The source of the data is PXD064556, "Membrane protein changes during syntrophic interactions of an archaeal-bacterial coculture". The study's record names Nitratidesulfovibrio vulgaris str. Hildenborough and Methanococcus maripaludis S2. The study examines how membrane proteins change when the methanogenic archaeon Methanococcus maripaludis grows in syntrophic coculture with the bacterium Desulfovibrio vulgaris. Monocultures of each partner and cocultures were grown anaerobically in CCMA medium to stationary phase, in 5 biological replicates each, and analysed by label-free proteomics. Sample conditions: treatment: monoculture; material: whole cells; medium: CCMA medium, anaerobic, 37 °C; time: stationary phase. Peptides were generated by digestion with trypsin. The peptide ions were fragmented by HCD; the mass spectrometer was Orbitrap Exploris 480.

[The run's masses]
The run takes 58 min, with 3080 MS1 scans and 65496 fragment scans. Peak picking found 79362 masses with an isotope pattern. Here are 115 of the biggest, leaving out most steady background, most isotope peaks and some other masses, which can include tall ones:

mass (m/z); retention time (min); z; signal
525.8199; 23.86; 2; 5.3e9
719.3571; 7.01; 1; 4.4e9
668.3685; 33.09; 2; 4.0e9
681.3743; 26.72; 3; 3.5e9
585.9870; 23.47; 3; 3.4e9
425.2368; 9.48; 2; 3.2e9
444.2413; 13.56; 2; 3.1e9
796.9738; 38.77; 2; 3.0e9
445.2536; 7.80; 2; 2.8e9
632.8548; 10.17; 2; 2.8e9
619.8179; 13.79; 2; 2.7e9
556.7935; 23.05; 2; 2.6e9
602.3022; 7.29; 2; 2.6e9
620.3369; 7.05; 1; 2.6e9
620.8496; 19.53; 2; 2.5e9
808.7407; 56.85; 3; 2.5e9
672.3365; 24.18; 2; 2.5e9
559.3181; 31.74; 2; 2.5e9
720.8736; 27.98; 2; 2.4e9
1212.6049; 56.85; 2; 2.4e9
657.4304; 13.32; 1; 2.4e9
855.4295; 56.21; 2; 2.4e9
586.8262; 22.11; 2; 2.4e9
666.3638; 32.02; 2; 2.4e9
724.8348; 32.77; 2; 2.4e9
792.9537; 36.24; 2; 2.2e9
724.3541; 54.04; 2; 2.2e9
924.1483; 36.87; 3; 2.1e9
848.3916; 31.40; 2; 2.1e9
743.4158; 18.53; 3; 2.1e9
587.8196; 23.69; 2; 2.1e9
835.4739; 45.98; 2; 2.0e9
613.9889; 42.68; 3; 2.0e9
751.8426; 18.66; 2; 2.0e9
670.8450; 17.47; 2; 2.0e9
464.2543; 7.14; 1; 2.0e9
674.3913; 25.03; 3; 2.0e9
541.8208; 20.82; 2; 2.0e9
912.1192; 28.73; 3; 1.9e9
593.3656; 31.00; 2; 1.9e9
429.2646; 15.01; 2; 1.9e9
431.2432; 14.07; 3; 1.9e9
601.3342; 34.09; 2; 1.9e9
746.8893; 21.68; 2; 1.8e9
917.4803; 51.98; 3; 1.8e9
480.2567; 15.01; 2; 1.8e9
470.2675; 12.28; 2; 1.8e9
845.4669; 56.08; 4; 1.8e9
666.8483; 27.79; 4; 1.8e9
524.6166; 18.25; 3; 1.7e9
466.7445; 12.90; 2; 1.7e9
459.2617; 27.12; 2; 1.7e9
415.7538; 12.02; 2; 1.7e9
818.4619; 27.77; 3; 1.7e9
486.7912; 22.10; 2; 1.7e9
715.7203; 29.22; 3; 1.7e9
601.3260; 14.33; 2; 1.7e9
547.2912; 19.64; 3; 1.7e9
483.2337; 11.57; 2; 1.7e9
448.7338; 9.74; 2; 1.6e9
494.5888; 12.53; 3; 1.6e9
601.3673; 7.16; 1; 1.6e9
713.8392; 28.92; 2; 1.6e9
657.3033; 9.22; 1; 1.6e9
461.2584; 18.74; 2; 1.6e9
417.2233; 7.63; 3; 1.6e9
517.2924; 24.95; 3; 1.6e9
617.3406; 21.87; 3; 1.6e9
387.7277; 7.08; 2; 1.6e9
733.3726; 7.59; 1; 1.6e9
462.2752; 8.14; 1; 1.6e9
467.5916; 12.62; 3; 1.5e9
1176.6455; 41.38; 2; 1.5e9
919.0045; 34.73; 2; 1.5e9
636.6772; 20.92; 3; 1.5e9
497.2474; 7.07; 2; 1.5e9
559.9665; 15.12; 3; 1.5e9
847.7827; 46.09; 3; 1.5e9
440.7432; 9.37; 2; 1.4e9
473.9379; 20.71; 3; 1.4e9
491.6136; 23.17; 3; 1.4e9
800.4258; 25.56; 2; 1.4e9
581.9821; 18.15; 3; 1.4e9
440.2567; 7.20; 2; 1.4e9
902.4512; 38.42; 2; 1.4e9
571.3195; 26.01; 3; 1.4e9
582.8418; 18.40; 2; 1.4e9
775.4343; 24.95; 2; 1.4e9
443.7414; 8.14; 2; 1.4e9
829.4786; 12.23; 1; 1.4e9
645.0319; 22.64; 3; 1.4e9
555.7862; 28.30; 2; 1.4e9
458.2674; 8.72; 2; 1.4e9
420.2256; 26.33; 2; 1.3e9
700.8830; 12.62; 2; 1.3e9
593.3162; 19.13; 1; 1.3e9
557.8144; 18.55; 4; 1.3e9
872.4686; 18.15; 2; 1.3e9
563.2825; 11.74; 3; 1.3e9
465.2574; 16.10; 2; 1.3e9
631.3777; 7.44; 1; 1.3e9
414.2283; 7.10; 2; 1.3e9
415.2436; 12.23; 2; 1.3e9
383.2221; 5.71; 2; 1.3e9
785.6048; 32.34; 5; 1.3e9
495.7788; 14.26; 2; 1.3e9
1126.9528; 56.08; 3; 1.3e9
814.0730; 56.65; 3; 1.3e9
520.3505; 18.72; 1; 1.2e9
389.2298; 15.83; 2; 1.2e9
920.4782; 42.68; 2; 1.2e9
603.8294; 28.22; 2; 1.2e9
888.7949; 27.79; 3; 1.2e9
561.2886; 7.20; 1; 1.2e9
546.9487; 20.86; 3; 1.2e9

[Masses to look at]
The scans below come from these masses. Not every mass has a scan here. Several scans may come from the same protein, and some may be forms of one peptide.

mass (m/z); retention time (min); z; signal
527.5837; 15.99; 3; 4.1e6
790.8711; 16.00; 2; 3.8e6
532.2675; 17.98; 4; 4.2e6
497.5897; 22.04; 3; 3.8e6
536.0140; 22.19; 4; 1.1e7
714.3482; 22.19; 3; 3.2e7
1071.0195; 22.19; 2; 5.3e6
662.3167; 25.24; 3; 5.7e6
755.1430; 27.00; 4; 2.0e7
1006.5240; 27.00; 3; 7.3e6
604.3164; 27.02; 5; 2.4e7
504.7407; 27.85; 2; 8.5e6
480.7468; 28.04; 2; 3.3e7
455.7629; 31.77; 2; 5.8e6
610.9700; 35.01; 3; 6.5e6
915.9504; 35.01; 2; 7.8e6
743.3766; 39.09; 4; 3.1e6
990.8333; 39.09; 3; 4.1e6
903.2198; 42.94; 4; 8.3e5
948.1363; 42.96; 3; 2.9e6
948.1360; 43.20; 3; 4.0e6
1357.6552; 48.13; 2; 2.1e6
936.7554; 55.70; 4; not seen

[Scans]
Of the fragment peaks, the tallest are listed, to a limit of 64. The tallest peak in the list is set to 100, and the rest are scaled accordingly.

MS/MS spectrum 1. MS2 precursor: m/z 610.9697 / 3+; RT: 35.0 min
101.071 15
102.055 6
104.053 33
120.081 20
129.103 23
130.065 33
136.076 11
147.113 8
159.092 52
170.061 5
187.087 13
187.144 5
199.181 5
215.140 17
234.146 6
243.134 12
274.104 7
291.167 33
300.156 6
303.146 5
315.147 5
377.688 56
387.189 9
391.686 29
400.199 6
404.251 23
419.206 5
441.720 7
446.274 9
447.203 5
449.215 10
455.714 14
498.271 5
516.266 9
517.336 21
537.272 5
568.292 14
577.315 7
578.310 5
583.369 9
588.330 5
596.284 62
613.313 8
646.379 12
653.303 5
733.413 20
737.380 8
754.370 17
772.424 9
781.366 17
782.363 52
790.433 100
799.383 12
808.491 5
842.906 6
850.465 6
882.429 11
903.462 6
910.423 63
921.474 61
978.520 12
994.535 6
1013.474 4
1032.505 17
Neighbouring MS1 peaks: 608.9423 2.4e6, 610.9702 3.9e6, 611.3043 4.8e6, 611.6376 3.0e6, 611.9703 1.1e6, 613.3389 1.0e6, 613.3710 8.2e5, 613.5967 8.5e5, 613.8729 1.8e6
Fragment matches:
y1 +K	147.113
y2 +S	234.146
y3 +G	291.167
y4 +I	404.251
y5 +L	517.336
y6 +E	646.379
y7 +S	733.413
y8 +G	790.433
y9 +M	921.474
b3 +YRE	449.215
b4 +F	596.284
b5 +W	782.363
b5 2+	391.686
b6 +Q	910.423
b6 2+	455.714
b13 2+	799.383
y1-H2O	129.103
y8-H2O	772.424
y9-H2O	903.462
y10-NH3	1032.505
y10-H2O 2+	516.266
b2-NH3	303.146
b6-NH3 2+	447.203
a4	568.292
a5	754.370
a6	882.429
internal EL-CO	215.140
internal EL	243.134
internal GSE	274.104
internal WQ	315.147
internal GSEL	387.189
immonium Q	101.071
immonium E	102.055
immonium M	104.053
immonium F	120.081
immonium Y	136.076
immonium W	159.092
Peptide call: YREFWQMGSELIGSK
P(correct): 99%
From: Histidine--tRNA ligase (hisS, P60921)

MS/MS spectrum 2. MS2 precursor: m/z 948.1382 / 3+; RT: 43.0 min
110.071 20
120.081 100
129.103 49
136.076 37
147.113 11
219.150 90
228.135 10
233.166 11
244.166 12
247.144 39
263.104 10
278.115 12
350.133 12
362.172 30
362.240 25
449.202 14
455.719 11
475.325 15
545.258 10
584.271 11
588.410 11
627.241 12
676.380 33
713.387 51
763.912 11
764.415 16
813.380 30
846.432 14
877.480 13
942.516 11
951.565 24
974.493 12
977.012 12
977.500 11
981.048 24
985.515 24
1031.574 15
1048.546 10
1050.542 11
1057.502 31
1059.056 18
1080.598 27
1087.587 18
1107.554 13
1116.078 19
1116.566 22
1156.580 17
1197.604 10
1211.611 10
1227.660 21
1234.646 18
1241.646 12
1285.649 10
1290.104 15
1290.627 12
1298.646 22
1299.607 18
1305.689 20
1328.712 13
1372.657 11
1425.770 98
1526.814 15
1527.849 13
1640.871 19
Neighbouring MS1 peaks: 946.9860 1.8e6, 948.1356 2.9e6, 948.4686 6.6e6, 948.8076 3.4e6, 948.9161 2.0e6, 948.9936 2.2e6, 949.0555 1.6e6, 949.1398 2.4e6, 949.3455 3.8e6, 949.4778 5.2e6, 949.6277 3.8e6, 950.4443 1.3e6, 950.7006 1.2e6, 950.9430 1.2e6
Fragment matches:
y1 +K	147.113
y3 +SK	362.240
y4 +L	475.325
y5 +L	588.410
y8 +SFE	951.565
y9 +E	1080.598
y10 +F	1227.660
y11 +T	1328.712
y12 +P	1425.770
y12 2+	713.387
y13 +T	1526.814
y13 2+	763.912
y14 +N	1640.871
y15 2+ +I	877.480
y17 2+ +SE	985.515
y18 2+ +F	1059.056
y19 2+ +N	1116.078
y20 2+ +Y	1197.604
y22 2+ +DS	1298.646
b2 +VF	247.144
b3 +D	362.172
b4 +S	449.202
y1-H2O	129.103
y17-NH3 2+	977.012
y18-NH3 2+	1050.542
y19-NH3 2+	1107.554
y22-NH3 2+	1290.104
a2	219.150
internal IN	228.135
internal FD	263.104
internal YN	278.115
immonium F	120.081
immonium Y	136.076
y13 2+ isotope	764.415
Peptide call: VFDSYNFSEINTPTFESFELLSKK
P(correct): 99%
From: Histidine--tRNA ligase (hisS, P60921)
Probable co-eluting peptide: ISYGGIAFLQSVDVSPSR [z=2] - y8 846.432, y9 974.493, y11 1234.646, y12 1305.689

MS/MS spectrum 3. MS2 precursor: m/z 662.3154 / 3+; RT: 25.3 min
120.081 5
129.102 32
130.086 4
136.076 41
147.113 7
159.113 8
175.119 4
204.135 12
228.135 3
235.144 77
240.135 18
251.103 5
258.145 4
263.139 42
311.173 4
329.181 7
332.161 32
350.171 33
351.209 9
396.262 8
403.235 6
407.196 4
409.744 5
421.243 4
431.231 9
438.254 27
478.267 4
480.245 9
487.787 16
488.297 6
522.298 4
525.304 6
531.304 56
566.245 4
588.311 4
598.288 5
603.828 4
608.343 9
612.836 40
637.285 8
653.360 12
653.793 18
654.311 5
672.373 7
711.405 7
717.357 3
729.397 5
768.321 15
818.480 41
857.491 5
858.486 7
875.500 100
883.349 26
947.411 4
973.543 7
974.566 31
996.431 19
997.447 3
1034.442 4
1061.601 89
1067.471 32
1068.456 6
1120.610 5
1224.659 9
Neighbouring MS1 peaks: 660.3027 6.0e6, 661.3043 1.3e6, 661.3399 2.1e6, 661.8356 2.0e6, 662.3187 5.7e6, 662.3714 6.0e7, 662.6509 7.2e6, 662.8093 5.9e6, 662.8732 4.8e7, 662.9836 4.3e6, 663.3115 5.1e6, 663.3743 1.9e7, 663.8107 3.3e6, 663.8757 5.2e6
Fragment matches:
y1 +R	175.119
y5	588.311
y6 +E	717.357
y8 +DD	947.411
y9 +S	1034.442
y6-H2O 2+	350.171
a2	129.102
immonium F	120.081
immonium Y	136.076
Peptide call: GVFEKYNLSDDEGNEIR
P(correct): 50%
From: Histidine--tRNA ligase (hisS, P60921), if the peptide is right
Probable co-eluting peptide: VYSVGPLKEFGK [z=2] - y1 147.113, y2 204.135, b2 263.139, y4 480.245, y5 608.343, y7 818.480, y8 875.500, b9 973.543, y9 974.566, y10 1061.601, b10 1120.610, y11 1224.659

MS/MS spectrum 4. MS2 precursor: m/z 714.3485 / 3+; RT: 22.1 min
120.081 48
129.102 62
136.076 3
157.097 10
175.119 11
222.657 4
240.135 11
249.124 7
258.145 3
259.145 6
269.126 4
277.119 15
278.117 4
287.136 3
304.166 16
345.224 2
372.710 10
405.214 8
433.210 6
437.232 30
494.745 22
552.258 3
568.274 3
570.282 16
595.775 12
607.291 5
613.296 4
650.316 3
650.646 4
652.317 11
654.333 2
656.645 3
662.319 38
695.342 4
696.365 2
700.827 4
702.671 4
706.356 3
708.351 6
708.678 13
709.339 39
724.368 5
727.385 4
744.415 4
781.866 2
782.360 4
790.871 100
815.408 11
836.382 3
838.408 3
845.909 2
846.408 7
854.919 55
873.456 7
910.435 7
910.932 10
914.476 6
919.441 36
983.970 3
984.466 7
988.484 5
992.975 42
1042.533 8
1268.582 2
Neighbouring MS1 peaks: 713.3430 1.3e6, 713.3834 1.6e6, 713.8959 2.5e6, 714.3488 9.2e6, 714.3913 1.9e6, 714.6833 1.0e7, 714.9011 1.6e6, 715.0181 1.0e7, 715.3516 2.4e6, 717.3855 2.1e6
Fragment matches:
y1 +R	175.119
y3 2+ +IR	222.657
y6 +GNE	744.415
y6 2+	372.710
y7 +E	873.456
y7 2+	437.232
y8 +D	988.484
y8 2+	494.745
y9 2+ +D	552.258
y10 2+ +S	595.775
y11 2+ +L	652.317
y12 2+ +N	709.339
y13 2+ +Y	790.871
y14 2+ +K	854.919
y15 2+ +E	919.441
y15 3+	613.296
y16 2+ +F	992.975
y16 3+	662.319
y17 3+ +V	695.342
b2 +GV	157.097
b3 +F	304.166
b4 +E	433.210
b6 +KY	724.368
b7 +N	838.408
b11	1268.582
b17 2+	983.970
y6-NH3	727.385
y12-NH3 2+	700.827
y13-H2O 2+	781.866
y13-NH3 2+	782.360
y14-H2O 2+	845.909
y14-NH3 2+	846.408
y15-H2O 2+	910.435
y15-NH3 2+	910.932
y16-NH3 2+	984.466
b6-H2O	706.356
b10-H2O 2+	568.274
a2	129.102
a4	405.214
prec-H2O 3+	708.351
prec-NH3 3+	708.678
internal EK-H2O	240.135
internal FE-CO	249.124
internal EK	258.145
internal FE	277.119
internal YN	278.117
immonium F	120.081
immonium Y	136.076
Peptide call: GVFEKYNLSDDEGNEIRR
P(correct): 99%
From: Histidine--tRNA ligase (hisS, P60921)

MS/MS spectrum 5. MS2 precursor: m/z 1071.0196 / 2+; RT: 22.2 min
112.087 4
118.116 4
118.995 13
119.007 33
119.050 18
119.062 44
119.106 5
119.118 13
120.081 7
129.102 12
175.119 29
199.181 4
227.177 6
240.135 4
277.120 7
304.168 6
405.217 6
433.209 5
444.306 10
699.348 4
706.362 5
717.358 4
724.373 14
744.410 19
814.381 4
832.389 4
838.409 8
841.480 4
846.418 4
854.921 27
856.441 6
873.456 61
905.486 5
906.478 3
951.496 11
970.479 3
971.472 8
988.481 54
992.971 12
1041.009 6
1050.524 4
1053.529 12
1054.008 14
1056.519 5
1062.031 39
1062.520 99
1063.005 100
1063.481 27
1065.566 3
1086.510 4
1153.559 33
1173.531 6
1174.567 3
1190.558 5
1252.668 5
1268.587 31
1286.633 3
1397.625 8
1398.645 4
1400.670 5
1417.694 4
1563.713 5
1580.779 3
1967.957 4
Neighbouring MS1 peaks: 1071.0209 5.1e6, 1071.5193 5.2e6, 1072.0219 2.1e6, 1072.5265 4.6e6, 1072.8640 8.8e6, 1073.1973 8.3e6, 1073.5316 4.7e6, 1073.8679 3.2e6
Same neutral mass as scan 4, at another charge and at about the same time. Recurring here: scan 4's b7, b11, y1, y6, y7, y8, y14 2+ and y16 2+.
Fragment matches:
y1 +R	175.119
y3 +IR	444.306
y6 +GNE	744.410
y7 +E	873.456
y8 +D	988.481
y10 +SD	1190.558
y12 +NL	1417.694
y14 2+ +KY	854.921
y16 2+ +FE	992.971
b3 +GVF	304.168
b4 +E	433.209
b6 +KY	724.373
b7 +N	838.409
b8 +L	951.496
b10 +SD	1153.559
b11 +D	1268.587
b12 +E	1397.625
y7-NH3	856.441
y8-H2O	970.479
y8-NH3	971.472
y10-NH3	1173.531
y13-NH3	1563.713
y14-NH3 2+	846.418
b6-H2O	706.362
a2	129.102
a4	405.217
prec-H2O 2+	1062.031
prec-NH3 2+	1062.520
internal FE	277.120
immonium R-NH3	112.087
immonium F	120.081
Peptide call: GVFEKYNLSDDEGNEIRR
P(correct): 99%
From: Histidine--tRNA ligase (hisS, P60921)

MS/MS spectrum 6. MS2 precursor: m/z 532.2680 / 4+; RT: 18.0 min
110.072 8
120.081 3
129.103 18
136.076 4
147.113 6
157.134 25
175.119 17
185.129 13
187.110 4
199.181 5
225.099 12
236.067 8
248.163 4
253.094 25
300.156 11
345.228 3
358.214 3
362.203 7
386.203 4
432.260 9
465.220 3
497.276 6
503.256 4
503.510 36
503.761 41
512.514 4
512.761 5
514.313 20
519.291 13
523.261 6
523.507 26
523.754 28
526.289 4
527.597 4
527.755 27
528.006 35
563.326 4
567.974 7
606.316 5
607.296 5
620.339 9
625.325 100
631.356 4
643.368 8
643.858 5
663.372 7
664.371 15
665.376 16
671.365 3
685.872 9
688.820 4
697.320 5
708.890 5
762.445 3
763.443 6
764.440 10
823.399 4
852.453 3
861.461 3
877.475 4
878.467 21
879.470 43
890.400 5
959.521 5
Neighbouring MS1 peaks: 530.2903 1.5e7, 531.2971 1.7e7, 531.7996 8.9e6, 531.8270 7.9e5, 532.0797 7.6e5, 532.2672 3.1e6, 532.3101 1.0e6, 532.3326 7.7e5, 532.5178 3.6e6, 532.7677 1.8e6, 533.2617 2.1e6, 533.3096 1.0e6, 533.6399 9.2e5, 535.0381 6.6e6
Fragment matches:
y1 +R	175.119
y3 +VA	345.228
y4 +S	432.260
y5 +S	519.291
y6 +T	620.339
y9 +PEL	959.521
y12 2+ +GLR	643.368
y13 2+ +M	708.890
y15 3+ +RE	567.974
y16 3+ +D	606.316
y17 3+ +G	625.325
y18 4+ +H	503.510
b2 +DH	253.094
b12 2+	697.320
b12 3+	465.220
y7-H2O 2+	358.214
a2	225.099
prec-NH3 4+	528.006
immonium H	110.072
y18 4+ isotope	503.761
Peptide call: DHGDREMGLRPELTSSVAR
P(correct): 99%
From: Histidine--tRNA ligase (hisS, P60921)

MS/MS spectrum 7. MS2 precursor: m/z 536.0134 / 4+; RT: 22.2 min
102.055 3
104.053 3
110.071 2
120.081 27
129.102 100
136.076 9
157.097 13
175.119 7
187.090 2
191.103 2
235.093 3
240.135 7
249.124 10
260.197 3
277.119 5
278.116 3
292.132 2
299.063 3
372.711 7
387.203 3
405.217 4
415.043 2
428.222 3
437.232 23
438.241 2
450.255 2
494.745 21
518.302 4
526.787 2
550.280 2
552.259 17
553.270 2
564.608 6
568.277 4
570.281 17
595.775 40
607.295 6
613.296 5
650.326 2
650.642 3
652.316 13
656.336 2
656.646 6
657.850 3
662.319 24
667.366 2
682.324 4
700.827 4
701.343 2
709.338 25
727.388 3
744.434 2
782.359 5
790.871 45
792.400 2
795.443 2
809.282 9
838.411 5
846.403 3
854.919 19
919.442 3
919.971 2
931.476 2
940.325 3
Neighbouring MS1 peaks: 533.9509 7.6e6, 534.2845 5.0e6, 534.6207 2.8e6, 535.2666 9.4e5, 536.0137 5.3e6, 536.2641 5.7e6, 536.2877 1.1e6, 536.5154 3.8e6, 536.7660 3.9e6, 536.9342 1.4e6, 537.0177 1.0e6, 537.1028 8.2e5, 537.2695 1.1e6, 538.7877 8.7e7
The same neutral mass as scan 5, at another charge and at about the same time. The peaks in common include scan 5's b7, y1 and y14 2+.
Fragment matches:
y1 +R	175.119
y6 2+	372.711
y7 2+ +E	437.232
y8 2+ +D	494.745
y9 2+ +D	552.259
y10 2+ +S	595.775
y11 2+ +L	652.316
y12 2+ +N	709.338
y13 2+ +Y	790.871
y14 2+ +K	854.919
y14 3+	570.281
y15 2+ +E	919.442
y15 3+	613.296
y16 3+ +F	662.319
b2 +GV	157.097
b7	838.411
y6-NH3	727.388
y7-H2O 2+	428.222
y12-NH3 2+	700.827
y13-NH3 2+	782.359
y14-NH3 2+	846.403
b10-H2O 2+	568.277
a2	129.102
internal FE-CO	249.124
internal FE	277.119
internal YN	278.116
internal FEK-H2O	387.203
internal FEK	405.217
immonium E	102.055
immonium F	120.081
immonium Y	136.076
Peptide call: GVFEKYNLSDDEGNEIRR
P(correct): 99%
From: Histidine--tRNA ligase (hisS, P60921)

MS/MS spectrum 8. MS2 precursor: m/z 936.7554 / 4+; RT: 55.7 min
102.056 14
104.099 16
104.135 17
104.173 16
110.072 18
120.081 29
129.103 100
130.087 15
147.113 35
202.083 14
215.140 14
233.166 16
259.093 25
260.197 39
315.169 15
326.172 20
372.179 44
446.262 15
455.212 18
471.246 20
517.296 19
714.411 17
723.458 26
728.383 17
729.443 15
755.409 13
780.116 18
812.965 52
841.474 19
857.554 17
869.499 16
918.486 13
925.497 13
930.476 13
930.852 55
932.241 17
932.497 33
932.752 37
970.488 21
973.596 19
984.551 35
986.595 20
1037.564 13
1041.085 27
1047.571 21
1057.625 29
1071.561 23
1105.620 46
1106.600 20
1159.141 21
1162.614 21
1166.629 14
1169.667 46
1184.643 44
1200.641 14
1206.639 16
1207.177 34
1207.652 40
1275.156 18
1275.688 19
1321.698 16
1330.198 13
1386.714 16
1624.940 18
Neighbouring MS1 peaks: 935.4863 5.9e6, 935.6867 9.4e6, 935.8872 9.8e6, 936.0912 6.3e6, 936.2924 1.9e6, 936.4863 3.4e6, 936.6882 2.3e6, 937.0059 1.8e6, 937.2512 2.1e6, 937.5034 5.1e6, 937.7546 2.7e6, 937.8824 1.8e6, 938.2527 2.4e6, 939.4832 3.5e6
Fragment matches:
y1 +K	147.113
y2 +L	260.197
y7	723.458
y9 +HI	973.596
y16 2+	918.486
b10	1037.564
y1-H2O	129.103
y1-NH3	130.087
prec-H2O 4+	932.241
prec-NH3 4+	932.497
immonium E	102.056
immonium H	110.072
immonium F	120.081
prec-NH3 4+ isotope	932.752
Peptide call: KPIADAEVVNMAIEGLKEINMDFEIHIGHLGVLK
P(correct): 60%
From: Histidine--tRNA ligase (hisS, P60921), if the peptide is right

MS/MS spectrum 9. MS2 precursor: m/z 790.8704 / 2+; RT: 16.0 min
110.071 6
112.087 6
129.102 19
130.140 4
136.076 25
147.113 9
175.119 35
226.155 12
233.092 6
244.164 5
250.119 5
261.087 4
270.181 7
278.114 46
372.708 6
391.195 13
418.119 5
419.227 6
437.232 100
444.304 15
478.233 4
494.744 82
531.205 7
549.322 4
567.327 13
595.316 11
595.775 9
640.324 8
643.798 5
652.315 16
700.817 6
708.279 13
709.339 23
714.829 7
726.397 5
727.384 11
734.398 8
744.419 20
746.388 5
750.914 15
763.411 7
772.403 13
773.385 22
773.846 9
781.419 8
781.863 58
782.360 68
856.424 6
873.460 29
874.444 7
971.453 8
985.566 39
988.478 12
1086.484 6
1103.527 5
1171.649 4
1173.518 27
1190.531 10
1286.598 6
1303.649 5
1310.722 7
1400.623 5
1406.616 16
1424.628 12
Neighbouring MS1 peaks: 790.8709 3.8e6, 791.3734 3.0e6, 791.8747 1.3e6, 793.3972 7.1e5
Compared with scan 4, this peptide measures about 560.30 Da lighter. Recurring here: scan 4's y6 2+, y7, y7 2+, y8, y8 2+, y10 2+, y11 2+ and y12 2+. Shifted by that mass: scan 4's b7 to 278.114 (b2 here), b11 to 708.279 (b6 here).
Fragment matches:
y1 +R	175.119
y3 +IR	444.304
y6 +GNE	744.419
y6 2+	372.708
y7 +E	873.460
y7 2+	437.232
y8 +D	988.478
y8 2+	494.744
y9 +D	1103.527
y10 +S	1190.531
y10 2+	595.775
y11 +L	1303.649
y11 2+	652.315
y12 2+ +N	709.339
b2 +YN	278.114
b3 +L	391.195
b4 +S	478.233
b6 +DD	708.279
b12	1406.616
y6-H2O	726.397
y6-NH3	727.384
y7-NH3	856.424
y8-NH3	971.453
y9-NH3	1086.484
y10-NH3	1173.518
y11-NH3	1286.598
y11-NH3 2+	643.798
y12-NH3	1400.623
y12-NH3 2+	700.817
b2-NH3	261.087
a2	250.119
prec-H2O 2+	781.863
prec-NH3 2+	782.360
immonium R-NH3	112.087
immonium Y	136.076
Peptide call: YNLSDDEGNEIRR
P(correct): 99%
From: Histidine--tRNA ligase (hisS, P60921)

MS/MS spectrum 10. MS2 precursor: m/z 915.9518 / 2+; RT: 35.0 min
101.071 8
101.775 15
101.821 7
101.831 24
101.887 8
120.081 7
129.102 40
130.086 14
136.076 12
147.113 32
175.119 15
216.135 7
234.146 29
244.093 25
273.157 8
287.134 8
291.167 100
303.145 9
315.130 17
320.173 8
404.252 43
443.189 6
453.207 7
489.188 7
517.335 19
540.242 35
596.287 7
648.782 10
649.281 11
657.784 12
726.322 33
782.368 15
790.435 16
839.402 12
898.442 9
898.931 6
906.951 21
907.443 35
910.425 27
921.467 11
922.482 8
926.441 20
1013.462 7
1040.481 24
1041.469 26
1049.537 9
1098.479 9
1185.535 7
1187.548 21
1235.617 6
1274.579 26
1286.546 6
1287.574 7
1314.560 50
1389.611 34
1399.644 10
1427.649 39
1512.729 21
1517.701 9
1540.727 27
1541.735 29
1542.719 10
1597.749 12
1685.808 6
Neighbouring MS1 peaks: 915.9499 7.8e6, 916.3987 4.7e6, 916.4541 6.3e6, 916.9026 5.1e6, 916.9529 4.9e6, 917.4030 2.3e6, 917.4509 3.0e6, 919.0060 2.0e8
Same neutral mass as scan 1, in a different charge state and at about the same time. Shared peaks include scan 1's b6, y1, y2, y3, y4, y5, y8 and y9.
Fragment matches:
y1 +K	147.113
y2 +S	234.146
y3 +G	291.167
y4 +I	404.252
y5 +L	517.335
y8 +GSE	790.435
y9 +M	921.467
y10 +Q	1049.537
y11 +W	1235.617
b2 +YR	320.173
b4 +EF	596.287
b5 +W	782.368
b6 +Q	910.425
b7 +M	1041.469
b8 +G	1098.479
b9 +S	1185.535
b10 +E	1314.560
b10 2+	657.784
b11 +L	1427.649
b12 +I	1540.727
b13 +G	1597.749
y1-H2O	129.102
y1-NH3	130.086
y2-H2O	216.135
y3-H2O	273.157
b2-NH3	303.145
b10-H2O 2+	648.782
b10-NH3 2+	649.281
a11	1399.644
a12	1512.729
prec-H2O 2+	906.951
prec-NH3 2+	907.443
immonium Q	101.071
immonium F	120.081
immonium Y	136.076
b12 isotope	1541.735
Peptide call: YREFWQMGSELIGSK
P(correct): 99%
From: Histidine--tRNA ligase (hisS, P60921)
Probable co-eluting peptide: AGDAQDSFNSLWSYDR [z=2] - y1 175.119, b3 244.093, b4 315.130, b5 443.189, y4 540.242, y5 726.322, y6 839.402, y7 926.441, y8 1040.481, y9 1187.548, y10 1274.579, y11 1389.611

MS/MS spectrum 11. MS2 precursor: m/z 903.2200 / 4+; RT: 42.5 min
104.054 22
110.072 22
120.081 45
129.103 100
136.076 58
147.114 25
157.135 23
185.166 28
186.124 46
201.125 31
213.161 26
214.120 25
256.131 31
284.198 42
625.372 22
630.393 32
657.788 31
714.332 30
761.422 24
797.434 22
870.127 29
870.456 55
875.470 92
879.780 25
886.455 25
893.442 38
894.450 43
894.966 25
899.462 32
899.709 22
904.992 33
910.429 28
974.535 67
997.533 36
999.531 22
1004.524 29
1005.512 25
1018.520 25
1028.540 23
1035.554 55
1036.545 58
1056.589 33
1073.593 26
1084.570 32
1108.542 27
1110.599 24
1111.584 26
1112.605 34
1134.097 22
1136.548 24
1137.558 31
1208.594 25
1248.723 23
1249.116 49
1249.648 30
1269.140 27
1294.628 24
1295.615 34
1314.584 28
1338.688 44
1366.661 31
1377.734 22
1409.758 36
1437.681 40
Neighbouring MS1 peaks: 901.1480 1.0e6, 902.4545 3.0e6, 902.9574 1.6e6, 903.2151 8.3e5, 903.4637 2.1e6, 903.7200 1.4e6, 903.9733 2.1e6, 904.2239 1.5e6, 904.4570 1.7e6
Relative to scan 10, the neutral mass is about 1778.96 Da heavier. Recurring here: scan 10's b6, b10, b10 2+ and y1.
Fragment matches:
y1 +K	147.114
y6	630.393
y7 +M	761.422
y8 +N	875.470
y9 +V	974.535
y10 +V	1073.593
y20 2+	1035.554
y28 3+	1005.512
b6	910.429
b10	1314.584
b10 2+	657.788
b11 2+ +L	714.332
b19 2+	1111.584
b22 2+ +DAE	1269.140
y1-H2O	129.103
y10-NH3	1056.589
internal LIG	284.198
immonium M	104.054
immonium F	120.081
immonium Y	136.076
Peptide call: YREFWQMGSELIGSKKPIADAEVVNMAIEGLK
P(correct): 90%
From: Histidine--tRNA ligase (hisS, P60921)

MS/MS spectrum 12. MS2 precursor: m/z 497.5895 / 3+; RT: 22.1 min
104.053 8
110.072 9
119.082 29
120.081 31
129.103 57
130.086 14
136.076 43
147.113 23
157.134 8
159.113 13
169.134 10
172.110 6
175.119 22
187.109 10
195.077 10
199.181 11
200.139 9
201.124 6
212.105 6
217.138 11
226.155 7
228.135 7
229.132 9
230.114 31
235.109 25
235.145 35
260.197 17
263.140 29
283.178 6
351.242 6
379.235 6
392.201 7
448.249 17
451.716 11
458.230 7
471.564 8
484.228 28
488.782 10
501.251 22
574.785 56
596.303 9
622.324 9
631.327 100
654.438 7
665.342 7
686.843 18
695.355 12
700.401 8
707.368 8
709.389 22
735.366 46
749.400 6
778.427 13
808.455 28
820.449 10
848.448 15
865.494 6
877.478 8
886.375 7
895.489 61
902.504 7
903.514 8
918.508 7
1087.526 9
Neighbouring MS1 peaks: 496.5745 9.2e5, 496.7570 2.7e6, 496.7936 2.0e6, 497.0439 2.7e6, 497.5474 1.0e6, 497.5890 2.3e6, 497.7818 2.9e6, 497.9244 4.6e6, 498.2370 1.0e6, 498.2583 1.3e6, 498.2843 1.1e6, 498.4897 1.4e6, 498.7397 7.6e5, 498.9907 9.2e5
Fragment matches:
y1 +R	175.119
y4 +HGD	484.228
y7 2+ +FRD	451.716
y8 2+ +V	501.251
y9 2+ +F	574.785
y10 2+ +L	631.327
y11 2+ +Q	695.355
b2 +TQ	230.114
y10-H2O 2+	622.324
y11-NH3 2+	686.843
b2-H2O	212.105
immonium H	110.072
immonium F	120.081
Peptide call: TQLFVFRDHGDR
P(correct): 99%
From: Histidine--tRNA ligase (hisS, P60921)

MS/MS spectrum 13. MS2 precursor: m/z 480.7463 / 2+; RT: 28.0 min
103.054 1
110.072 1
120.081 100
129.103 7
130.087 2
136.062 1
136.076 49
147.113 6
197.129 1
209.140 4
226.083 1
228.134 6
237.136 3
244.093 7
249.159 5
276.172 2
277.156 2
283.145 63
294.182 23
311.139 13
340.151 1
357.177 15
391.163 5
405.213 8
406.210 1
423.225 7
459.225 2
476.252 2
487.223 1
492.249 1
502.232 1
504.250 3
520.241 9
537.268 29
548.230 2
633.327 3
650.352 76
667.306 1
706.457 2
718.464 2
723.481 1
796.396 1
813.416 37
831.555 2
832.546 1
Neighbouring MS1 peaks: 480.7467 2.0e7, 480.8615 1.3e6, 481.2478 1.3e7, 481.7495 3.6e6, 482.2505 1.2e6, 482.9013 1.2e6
Fragment matches:
y1 +K	147.113
y2 +F	294.182
y3 +E	423.225
y4 +N	537.268
y5 +I	650.352
y6 +Y	813.416
b2 +FY	311.139
b5 +INE	667.306
y1-H2O	129.103
y1-NH3	130.087
y2-H2O	276.172
y2-NH3	277.156
y3-H2O	405.213
y4-NH3	520.241
y5-NH3	633.327
y6-NH3	796.396
b3-H2O	406.210
a2	283.145
internal NE-H2O	226.083
internal IN	228.134
internal NE	244.093
internal INE	357.177
internal NEF	391.163
internal INEF	504.250
immonium F	120.081
immonium Y	136.076
Peptide call: FYINEFK
P(correct): 99%
From: Histidine--tRNA ligase (hisS, P60921)

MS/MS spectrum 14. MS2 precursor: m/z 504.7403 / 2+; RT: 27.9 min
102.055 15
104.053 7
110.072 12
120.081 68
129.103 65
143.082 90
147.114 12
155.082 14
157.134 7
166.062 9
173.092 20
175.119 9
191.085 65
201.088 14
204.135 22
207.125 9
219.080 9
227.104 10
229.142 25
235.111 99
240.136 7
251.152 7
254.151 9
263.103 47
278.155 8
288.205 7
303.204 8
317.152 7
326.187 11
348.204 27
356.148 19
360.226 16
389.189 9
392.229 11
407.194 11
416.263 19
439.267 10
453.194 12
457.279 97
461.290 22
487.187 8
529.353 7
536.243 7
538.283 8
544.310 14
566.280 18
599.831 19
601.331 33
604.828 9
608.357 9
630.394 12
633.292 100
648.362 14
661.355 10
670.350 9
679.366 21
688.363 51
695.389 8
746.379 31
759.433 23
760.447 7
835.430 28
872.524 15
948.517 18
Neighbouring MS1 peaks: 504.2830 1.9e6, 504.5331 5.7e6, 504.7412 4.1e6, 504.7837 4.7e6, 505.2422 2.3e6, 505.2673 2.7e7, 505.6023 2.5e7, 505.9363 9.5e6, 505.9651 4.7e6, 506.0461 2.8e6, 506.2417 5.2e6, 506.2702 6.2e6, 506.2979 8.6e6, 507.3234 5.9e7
Fragment matches:
y1 +K	147.114
y2 +M	278.155
y3 +E	407.194
y4 +E	536.243
y5 +P	633.292
y5 2+	317.152
y6 +L	746.379
b2 +DF	263.103
y1-H2O	129.103
y3-H2O	389.189
a2	235.111
internal PEE	356.148
internal PEEM	487.187
immonium E	102.055
immonium M	104.053
immonium F	120.081
Peptide call: DFLPEEMK
P(correct): 99%
From: Histidine--tRNA ligase (hisS, P60921)
Probable co-eluting peptide: SMPHLLFSGSPGVGK [z=3] - y2 204.135, b2 219.080, y3 303.204, y4 360.226, b4 453.194, y5 457.279, y6 544.310, b5 566.280, y7 601.331, b6 679.366, y8 688.363, y9 835.430, y10 948.517

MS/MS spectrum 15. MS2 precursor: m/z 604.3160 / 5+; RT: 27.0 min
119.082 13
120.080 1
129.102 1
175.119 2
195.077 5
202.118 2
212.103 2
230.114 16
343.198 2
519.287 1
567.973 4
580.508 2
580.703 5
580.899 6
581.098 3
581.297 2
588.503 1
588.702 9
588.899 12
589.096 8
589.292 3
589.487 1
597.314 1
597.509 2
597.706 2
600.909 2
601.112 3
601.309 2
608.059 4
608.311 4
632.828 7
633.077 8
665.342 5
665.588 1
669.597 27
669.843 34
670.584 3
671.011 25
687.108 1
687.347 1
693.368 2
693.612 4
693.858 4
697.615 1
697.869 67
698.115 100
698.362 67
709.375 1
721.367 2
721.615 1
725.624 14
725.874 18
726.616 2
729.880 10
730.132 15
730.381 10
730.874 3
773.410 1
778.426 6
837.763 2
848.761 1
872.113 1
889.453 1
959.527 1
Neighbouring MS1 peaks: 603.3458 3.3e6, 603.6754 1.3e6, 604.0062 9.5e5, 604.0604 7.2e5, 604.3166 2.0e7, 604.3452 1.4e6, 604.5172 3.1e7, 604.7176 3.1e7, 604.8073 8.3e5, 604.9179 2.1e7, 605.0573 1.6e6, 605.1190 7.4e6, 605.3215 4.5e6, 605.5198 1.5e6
Relative to scan 6, this peptide measures about 891.50 Da heavier. Shared peaks include scan 6's y1, y5, y9 and y15 3+.
Fragment matches:
y1 +R	175.119
y5	519.287
y9	959.527
y14 2+	773.410
y15 3+ +R	567.973
y18 3+ +HGD	671.011
b2 +TQ	230.114
b3 +L	343.198
b10 2+	601.309
b2-H2O	212.103
a2	202.118
prec-NH3 5+	600.909
immonium F	120.080
prec-NH3 5+ isotope	601.112
Peptide call: TQLFVFRDHGDREMGLRPELTSSVAR
P(correct): 90%
From: Histidine--tRNA ligase (hisS, P60921)

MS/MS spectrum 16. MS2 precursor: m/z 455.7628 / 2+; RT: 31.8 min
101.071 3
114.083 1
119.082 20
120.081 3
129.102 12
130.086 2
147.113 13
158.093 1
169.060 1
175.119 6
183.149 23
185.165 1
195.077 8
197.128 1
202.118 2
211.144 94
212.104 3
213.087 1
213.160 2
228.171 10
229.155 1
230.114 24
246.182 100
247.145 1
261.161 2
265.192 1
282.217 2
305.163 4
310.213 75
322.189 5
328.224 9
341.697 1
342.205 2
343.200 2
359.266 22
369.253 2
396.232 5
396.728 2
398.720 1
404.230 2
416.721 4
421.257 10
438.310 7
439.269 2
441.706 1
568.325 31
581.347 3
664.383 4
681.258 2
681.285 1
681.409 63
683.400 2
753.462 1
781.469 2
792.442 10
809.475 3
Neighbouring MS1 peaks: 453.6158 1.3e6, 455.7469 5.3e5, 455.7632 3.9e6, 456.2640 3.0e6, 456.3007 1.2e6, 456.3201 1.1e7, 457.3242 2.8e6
Compared with scan 15, this peptide measures about 2107.03 Da lighter. The peaks in common include scan 15's b2, b3 and y1.
Fragment matches:
y1 +R	175.119
y2 +F	322.189
y3 +V	421.257
y4 +F	568.325
y5 +L	681.409
y6 +Q	809.475
b2 +TQ	230.114
b3 +L	343.200
y1-NH3	158.093
y2-NH3	305.163
y3-NH3	404.230
y5-NH3	664.383
y6-NH3	792.442
y6-NH3 2+	396.728
b2-H2O	212.104
b2-NH3	213.087
a2	202.118
immonium Q	101.071
immonium F	120.081
Peptide call: TQLFVFR
P(correct): 99%
From: Histidine--tRNA ligase (hisS, P60921)

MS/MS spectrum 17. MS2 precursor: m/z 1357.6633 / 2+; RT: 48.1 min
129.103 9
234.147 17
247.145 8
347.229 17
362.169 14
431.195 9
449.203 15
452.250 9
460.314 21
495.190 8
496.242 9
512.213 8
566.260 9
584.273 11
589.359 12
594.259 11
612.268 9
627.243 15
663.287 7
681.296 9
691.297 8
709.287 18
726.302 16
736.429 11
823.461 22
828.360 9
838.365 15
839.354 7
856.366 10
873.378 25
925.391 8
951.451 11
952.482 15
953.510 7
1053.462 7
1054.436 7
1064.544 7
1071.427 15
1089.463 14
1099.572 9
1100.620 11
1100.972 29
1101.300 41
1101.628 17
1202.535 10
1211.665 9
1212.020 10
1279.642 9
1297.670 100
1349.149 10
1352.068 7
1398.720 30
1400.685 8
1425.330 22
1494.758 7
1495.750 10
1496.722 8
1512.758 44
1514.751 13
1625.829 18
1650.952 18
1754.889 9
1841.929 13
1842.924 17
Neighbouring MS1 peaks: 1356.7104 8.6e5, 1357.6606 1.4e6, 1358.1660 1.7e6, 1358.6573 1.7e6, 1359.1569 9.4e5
Against scan 2, the neutral mass is about 128.08 Da lighter. The peaks in common include that scan's b2, b3 and b4. Moved by the same mass: that scan's y10 to 1099.572 (y9 here), y12 to 1297.670 (y11 here), y13 to 1398.720 (y12 here), y14 to 1512.758 (y13 here).
Fragment matches:
y2 +SK	234.147
y3 +L	347.229
y4 +L	460.314
y5 +E	589.359
y6 +F	736.429
y7 +S	823.461
y9 +FE	1099.572
y11 +PT	1297.670
y12 +T	1398.720
y13 +N	1512.758
y14 +I	1625.829
y15 +E	1754.889
y16 +S	1841.929
b2 +VF	247.145
b3 +D	362.169
b4 +S	449.203
b5 +Y	612.268
b6 +N	726.302
b7 +F	873.378
b9 +SE	1089.463
b10 +I	1202.535
y1-H2O	129.103
y11-H2O	1279.642
y13-H2O	1494.758
y13-NH3	1495.750
b4-H2O	431.195
b5-H2O	594.259
b6-NH3	709.287
b7-NH3	856.366
b9-H2O	1071.427
a5	584.273
prec-NH3 2+	1349.149
internal SYNF	512.213
y16 isotope	1842.924
Peptide call: VFDSYNFSEINTPTFESFELLSK
P(correct): 90%
From: Histidine--tRNA ligase (hisS, P60921)

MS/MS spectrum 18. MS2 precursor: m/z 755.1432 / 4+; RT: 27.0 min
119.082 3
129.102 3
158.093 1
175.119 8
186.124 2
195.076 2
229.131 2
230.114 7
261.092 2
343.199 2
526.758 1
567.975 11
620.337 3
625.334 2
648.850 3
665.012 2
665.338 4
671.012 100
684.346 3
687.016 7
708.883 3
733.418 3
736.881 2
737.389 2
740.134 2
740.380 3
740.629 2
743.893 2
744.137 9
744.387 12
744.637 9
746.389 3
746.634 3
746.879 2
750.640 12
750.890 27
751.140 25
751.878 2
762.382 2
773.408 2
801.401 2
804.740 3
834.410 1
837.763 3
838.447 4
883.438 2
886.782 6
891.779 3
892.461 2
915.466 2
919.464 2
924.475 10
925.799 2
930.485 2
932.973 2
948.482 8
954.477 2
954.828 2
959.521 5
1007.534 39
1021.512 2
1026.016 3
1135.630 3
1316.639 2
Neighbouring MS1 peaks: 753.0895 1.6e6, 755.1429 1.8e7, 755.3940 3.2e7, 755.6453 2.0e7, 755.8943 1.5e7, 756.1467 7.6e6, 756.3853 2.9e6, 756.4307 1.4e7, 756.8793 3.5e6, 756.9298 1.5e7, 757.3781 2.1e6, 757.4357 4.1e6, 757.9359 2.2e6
The same neutral mass as scan 15, at another charge and at about the same time. Recurring here: scan 15's b2, b3, y1, y9, y14 2+, y15 3+ and y18 3+.
Fragment matches:
y1 +R	175.119
y6	620.337
y7 +L	733.418
y9 +PE	959.521
y13 2+	708.883
y14 2+ +E	773.408
y15 3+ +R	567.975
y18 3+ +HGD	671.012
y23 3+	892.461
b2 +TQ	230.114
b3 +L	343.199
b8	1007.534
b11 +HGD	1316.639
b12 2+ +R	736.881
b13 2+ +E	801.401
b17 3+	687.016
b19 3+ +PE	762.382
b23 3+	891.779
b25 3+ +VA	948.482
y1-NH3	158.093
y2-NH3	229.131
b17-NH3 2+	1021.512
prec-H2O 4+	750.640
prec-NH3 4+	750.890
internal EM	261.092
b12 2+ isotope	737.389
prec-NH3 4+ isotope	751.140
Peptide call: TQLFVFRDHGDREMGLRPELTSSVAR
P(correct): 90%
From: Histidine--tRNA ligase (hisS, P60921)

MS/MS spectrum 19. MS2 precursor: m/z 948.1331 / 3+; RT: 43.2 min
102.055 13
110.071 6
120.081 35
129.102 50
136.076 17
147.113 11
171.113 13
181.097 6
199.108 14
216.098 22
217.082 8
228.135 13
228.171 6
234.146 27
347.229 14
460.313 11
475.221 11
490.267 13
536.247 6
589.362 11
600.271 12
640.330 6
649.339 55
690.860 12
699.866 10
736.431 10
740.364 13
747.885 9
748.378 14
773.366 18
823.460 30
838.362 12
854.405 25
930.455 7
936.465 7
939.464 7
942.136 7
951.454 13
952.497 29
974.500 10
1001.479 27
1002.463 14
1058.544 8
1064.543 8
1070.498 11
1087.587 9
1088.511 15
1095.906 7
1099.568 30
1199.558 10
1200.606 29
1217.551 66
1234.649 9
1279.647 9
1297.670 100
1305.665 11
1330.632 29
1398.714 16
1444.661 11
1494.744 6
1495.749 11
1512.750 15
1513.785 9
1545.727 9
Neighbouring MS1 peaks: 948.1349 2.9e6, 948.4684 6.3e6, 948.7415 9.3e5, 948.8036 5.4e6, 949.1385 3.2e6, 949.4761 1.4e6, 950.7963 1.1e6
Against scan 17, the neutral mass is about 128.07 Da heavier. Shared peaks include scan 17's y4, y5, y6, y7, y9, y11, y12 and y13. Moved by the same mass: scan 17's b9 to 1217.551 (b10 here).
Fragment matches:
y1 +K	147.113
y2 +S	234.146
y3 +L	347.229
y4 +L	460.313
y5 +E	589.362
y6 +F	736.431
y7 +S	823.460
y8 +E	952.497
y9 +F	1099.568
y10 +T	1200.606
y11 +P	1297.670
y11 2+	649.339
y12 +T	1398.714
y12 2+	699.866
y13 +N	1512.750
b2 +KV	228.171
b4 +FD	490.267
b6 +SY	740.364
b7 +N	854.405
b8 +F	1001.479
b9 +S	1088.511
b10 +E	1217.551
b11 +I	1330.632
b12 +N	1444.661
b13 +T	1545.727
b13 2+	773.366
y1-H2O	129.102
y11-H2O	1279.647
y11-H2O 2+	640.330
y12-H2O 2+	690.860
y13-H2O	1494.744
y13-NH3	1495.749
y13-H2O 2+	747.885
y13-NH3 2+	748.378
b9-H2O	1070.498
b9-NH3 2+	536.247
b10-H2O 2+	600.271
prec-H2O 3+	942.136
internal TP-CO	171.113
internal TP-H2O	181.097
internal TP	199.108
internal NT	216.098
internal SE	217.082
internal IN	228.135
internal PTFE	475.221
immonium E	102.055
immonium F	120.081
immonium Y	136.076
Peptide call: KVFDSYNFSEINTPTFESFELLSK
P(correct): 99%
From: Histidine--tRNA ligase (hisS, P60921)

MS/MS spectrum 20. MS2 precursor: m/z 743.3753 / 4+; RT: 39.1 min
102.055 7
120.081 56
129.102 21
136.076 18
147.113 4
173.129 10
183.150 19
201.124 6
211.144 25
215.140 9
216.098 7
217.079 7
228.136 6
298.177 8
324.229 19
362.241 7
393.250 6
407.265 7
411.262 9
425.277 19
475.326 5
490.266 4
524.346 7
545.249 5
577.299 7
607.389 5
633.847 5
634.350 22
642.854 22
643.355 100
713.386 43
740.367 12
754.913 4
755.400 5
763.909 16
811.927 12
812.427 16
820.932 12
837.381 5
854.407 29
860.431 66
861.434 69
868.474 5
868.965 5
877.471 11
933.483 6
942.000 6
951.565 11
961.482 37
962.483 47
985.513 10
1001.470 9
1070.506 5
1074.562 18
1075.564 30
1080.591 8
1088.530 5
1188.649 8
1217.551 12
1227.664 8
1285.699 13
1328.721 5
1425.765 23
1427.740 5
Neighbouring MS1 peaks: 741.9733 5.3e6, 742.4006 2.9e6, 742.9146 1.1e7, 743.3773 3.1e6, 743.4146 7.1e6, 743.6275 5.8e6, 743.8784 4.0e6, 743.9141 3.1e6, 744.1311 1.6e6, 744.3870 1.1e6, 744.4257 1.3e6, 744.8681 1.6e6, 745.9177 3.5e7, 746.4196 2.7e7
Relative to scan 2, the neutral mass is about 128.08 Da heavier. Shared peaks include scan 2's y9, y10, y11, y12, y12 2+, y13 2+, y15 2+ and y17 2+.
Fragment matches:
y1 +K	147.113
y3 +SK	362.241
y4 +L	475.326
y8	951.565
y9 +E	1080.591
y10 +F	1227.664
y11 +T	1328.721
y12 +P	1425.765
y12 2+	713.386
y13 2+ +T	763.909
y14 2+ +N	820.932
y15 2+ +I	877.471
y16 2+ +E	942.000
y17 2+ +S	985.513
b4	490.266
b5 +S	577.299
b6 +Y	740.367
b7 +N	854.407
b8 +F	1001.470
b10 +SE	1217.551
y1-H2O	129.102
y13-H2O 2+	754.913
y13-NH3 2+	755.400
y14-H2O 2+	811.927
y14-NH3 2+	812.427
y15-H2O 2+	868.474
y15-NH3 2+	868.965
y16-NH3 2+	933.483
b2-NH3	211.144
b7-NH3	837.381
b9-H2O	1070.506
immonium E	102.055
immonium F	120.081
immonium Y	136.076
Peptide call: KVFDSYNFSEINTPTFESFELLSKK
P(correct): 99%
From: Histidine--tRNA ligase (hisS, P60921)
Probable co-eluting peptide: SLPLLTPMSEIAGR [z=2] - b2 201.124, b3 298.177, b4 411.262, b5 524.346, y8 860.431, y9 961.482, y10 1074.562

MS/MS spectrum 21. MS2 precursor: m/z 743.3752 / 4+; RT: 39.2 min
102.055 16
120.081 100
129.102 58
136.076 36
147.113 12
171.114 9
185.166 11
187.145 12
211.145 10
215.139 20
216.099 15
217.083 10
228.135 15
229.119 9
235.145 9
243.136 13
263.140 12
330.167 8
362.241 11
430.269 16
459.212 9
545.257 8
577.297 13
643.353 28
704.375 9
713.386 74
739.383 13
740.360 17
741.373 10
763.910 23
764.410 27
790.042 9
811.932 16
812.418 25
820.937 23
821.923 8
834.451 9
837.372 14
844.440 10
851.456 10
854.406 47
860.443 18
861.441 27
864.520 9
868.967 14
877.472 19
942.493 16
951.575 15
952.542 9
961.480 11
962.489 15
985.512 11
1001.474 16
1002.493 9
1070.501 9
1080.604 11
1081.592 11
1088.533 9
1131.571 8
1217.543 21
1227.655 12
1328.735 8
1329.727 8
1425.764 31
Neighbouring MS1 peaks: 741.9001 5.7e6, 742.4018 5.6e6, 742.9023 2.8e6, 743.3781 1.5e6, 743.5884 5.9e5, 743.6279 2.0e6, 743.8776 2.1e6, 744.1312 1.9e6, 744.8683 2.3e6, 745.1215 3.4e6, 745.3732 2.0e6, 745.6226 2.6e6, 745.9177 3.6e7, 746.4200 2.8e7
The same precursor as scan 20 and at about the same time. Shared peaks include that scan's y9, y10, y12, y12 2+, y13 2+, y14 2+, y15 2+ and y17 2+.
Fragment matches:
y1 +K	147.113
y3 +SK	362.241
y7	864.520
y9 +ES	1080.604
y10 +F	1227.655
y12 +PT	1425.764
y12 2+	713.386
y13 2+ +T	763.910
y14 2+ +N	820.937
y15 2+ +I	877.472
y17 2+ +SE	985.512
b5	577.297
b6 +Y	740.360
b7 +N	854.406
b8 +F	1001.474
b10 +SE	1217.543
y1-H2O	129.102
y12-H2O 2+	704.375
y14-H2O 2+	811.932
y14-NH3 2+	812.418
y15-NH3 2+	868.967
b2-NH3	211.145
b7-NH3	837.372
b9-H2O	1070.501
internal EI-CO	215.139
internal NT	216.099
internal SE	217.083
internal IN	228.135
internal EI	243.136
internal SEI	330.167
immonium E	102.055
immonium F	120.081
immonium Y	136.076
y13 2+ isotope	764.410
Peptide call: KVFDSYNFSEINTPTFESFELLSKK
P(correct): 99%
From: Histidine--tRNA ligase (hisS, P60921)

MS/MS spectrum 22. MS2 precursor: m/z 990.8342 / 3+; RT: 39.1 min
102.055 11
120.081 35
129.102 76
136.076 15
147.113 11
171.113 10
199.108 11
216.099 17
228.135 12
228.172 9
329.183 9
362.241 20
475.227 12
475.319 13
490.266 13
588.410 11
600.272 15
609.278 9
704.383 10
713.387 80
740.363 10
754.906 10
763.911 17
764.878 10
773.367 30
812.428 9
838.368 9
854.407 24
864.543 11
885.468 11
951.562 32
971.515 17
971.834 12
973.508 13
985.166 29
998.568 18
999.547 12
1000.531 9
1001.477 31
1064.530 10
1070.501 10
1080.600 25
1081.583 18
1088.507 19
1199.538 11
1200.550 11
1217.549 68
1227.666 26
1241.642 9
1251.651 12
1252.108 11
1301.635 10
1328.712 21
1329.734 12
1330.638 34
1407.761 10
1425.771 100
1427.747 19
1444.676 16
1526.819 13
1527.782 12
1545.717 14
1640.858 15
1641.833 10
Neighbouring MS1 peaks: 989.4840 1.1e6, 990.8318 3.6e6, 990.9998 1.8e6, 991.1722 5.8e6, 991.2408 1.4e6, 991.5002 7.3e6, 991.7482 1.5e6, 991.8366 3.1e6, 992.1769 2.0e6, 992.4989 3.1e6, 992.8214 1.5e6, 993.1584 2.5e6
Same neutral mass as scan 20, in a different charge state and at about the same time. Shared peaks include that scan's y3, y8, y9, y10, y11, y12, y12 2+ and y13 2+.
Fragment matches:
y1 +K	147.113
y3 +SK	362.241
y5 +LL	588.410
y8 +SFE	951.562
y9 +E	1080.600
y10 +F	1227.666
y11 +T	1328.712
y12 +P	1425.771
y12 2+	713.387
y13 +T	1526.819
y13 2+	763.911
y14 +N	1640.858
b2 +KV	228.172
b4 +FD	490.266
b6 +SY	740.363
b7 +N	854.407
b8 +F	1001.477
b9 +S	1088.507
b10 +E	1217.549
b10 2+	609.278
b11 +I	1330.638
b12 +N	1444.676
b13 +T	1545.717
b13 2+	773.367
y1-H2O	129.102
y12-H2O	1407.761
y12-H2O 2+	704.383
y13-H2O 2+	754.906
y14-NH3 2+	812.428
b9-H2O	1070.501
b10-H2O	1199.538
b10-H2O 2+	600.272
prec-NH3 3+	985.166
internal TP-CO	171.113
internal TP	199.108
internal NT	216.099
internal IN	228.135
internal INT	329.183
immonium E	102.055
immonium F	120.081
immonium Y	136.076
b10-H2O isotope	1200.550
Peptide call: KVFDSYNFSEINTPTFESFELLSKK
P(correct): 99%
From: Histidine--tRNA ligase (hisS, P60921)

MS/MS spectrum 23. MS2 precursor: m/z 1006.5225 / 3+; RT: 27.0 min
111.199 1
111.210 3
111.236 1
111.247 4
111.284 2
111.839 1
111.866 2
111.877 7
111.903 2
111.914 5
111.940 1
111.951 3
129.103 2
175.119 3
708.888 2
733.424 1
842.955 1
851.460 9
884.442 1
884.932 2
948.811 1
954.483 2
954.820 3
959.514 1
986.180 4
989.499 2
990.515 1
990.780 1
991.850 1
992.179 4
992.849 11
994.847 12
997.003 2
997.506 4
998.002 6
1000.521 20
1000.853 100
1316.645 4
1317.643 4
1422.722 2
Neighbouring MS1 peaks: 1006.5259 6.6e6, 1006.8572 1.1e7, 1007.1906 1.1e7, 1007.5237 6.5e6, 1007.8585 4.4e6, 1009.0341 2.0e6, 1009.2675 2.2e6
Same neutral mass as scan 18, in a different charge state and at about the same time. Shared peaks include that scan's b11, y1, y7, y9 and y13 2+.
Fragment matches:
y1 +R	175.119
y7	733.424
y9 +PE	959.514
y13 2+	708.888
y15 2+ +RE	851.460
b11	1316.645
y15-NH3 2+	842.955
y18-H2O 2+	997.003
y18-NH3 2+	997.506
b8-NH3	990.515
prec-H2O 3+	1000.521
prec-NH3 3+	1000.853
y18-NH3 2+ isotope	998.002
b11 isotope	1317.643
Peptide call: TQLFVFRDHGDREMGLRPELTSSVAR
P(correct): 60%
From: Histidine--tRNA ligase (hisS, P60921), if the peptide is right

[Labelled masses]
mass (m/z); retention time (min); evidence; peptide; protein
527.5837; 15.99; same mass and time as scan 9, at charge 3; YNLSDDEGNEIRR; hisS
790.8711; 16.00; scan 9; YNLSDDEGNEIRR; hisS
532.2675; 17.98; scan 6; DHGDREMGLRPELTSSVAR; hisS
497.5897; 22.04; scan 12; TQLFVFRDHGDR; hisS
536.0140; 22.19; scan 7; GVFEKYNLSDDEGNEIRR; hisS
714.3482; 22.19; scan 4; GVFEKYNLSDDEGNEIRR; hisS
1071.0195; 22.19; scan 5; GVFEKYNLSDDEGNEIRR; hisS
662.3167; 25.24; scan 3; GVFEKYNLSDDEGNEIR (uncertain); hisS, if the peptide is right
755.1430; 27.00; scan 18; TQLFVFRDHGDREMGLRPELTSSVAR; hisS
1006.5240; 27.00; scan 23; TQLFVFRDHGDREMGLRPELTSSVAR (uncertain); hisS, if the peptide is right
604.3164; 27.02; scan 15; TQLFVFRDHGDREMGLRPELTSSVAR; hisS
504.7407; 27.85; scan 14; DFLPEEMK; hisS
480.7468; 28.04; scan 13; FYINEFK; hisS
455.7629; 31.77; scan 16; TQLFVFR; hisS
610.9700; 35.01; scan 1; YREFWQMGSELIGSK; hisS
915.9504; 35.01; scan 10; YREFWQMGSELIGSK; hisS
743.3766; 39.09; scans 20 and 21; KVFDSYNFSEINTPTFESFELLSKK; hisS
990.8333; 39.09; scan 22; KVFDSYNFSEINTPTFESFELLSKK; hisS
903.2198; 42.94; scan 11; YREFWQMGSELIGSKKPIADAEVVNMAIEGLK; hisS
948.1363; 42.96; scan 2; VFDSYNFSEINTPTFESFELLSKK; hisS
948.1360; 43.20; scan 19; KVFDSYNFSEINTPTFESFELLSK; hisS
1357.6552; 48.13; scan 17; VFDSYNFSEINTPTFESFELLSK; hisS
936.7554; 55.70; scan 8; KPIADAEVVNMAIEGLKEINMDFEIHIGHLGVLK (uncertain); hisS, if the peptide is right

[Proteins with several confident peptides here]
- Scans 1, 2, 4, 5, 6, 7, 9, 10, 11, 12, 13, 14, 15, 16, 17, 18, 19, 20, 21 and 22: 14 peptides of Histidine--tRNA ligase (hisS, P60921). These scans cover residues 10-17, 28-52, 59-91, 116-147 and 165-182 of its 416 residues. Scans 3, 8 and 23 may belong here too.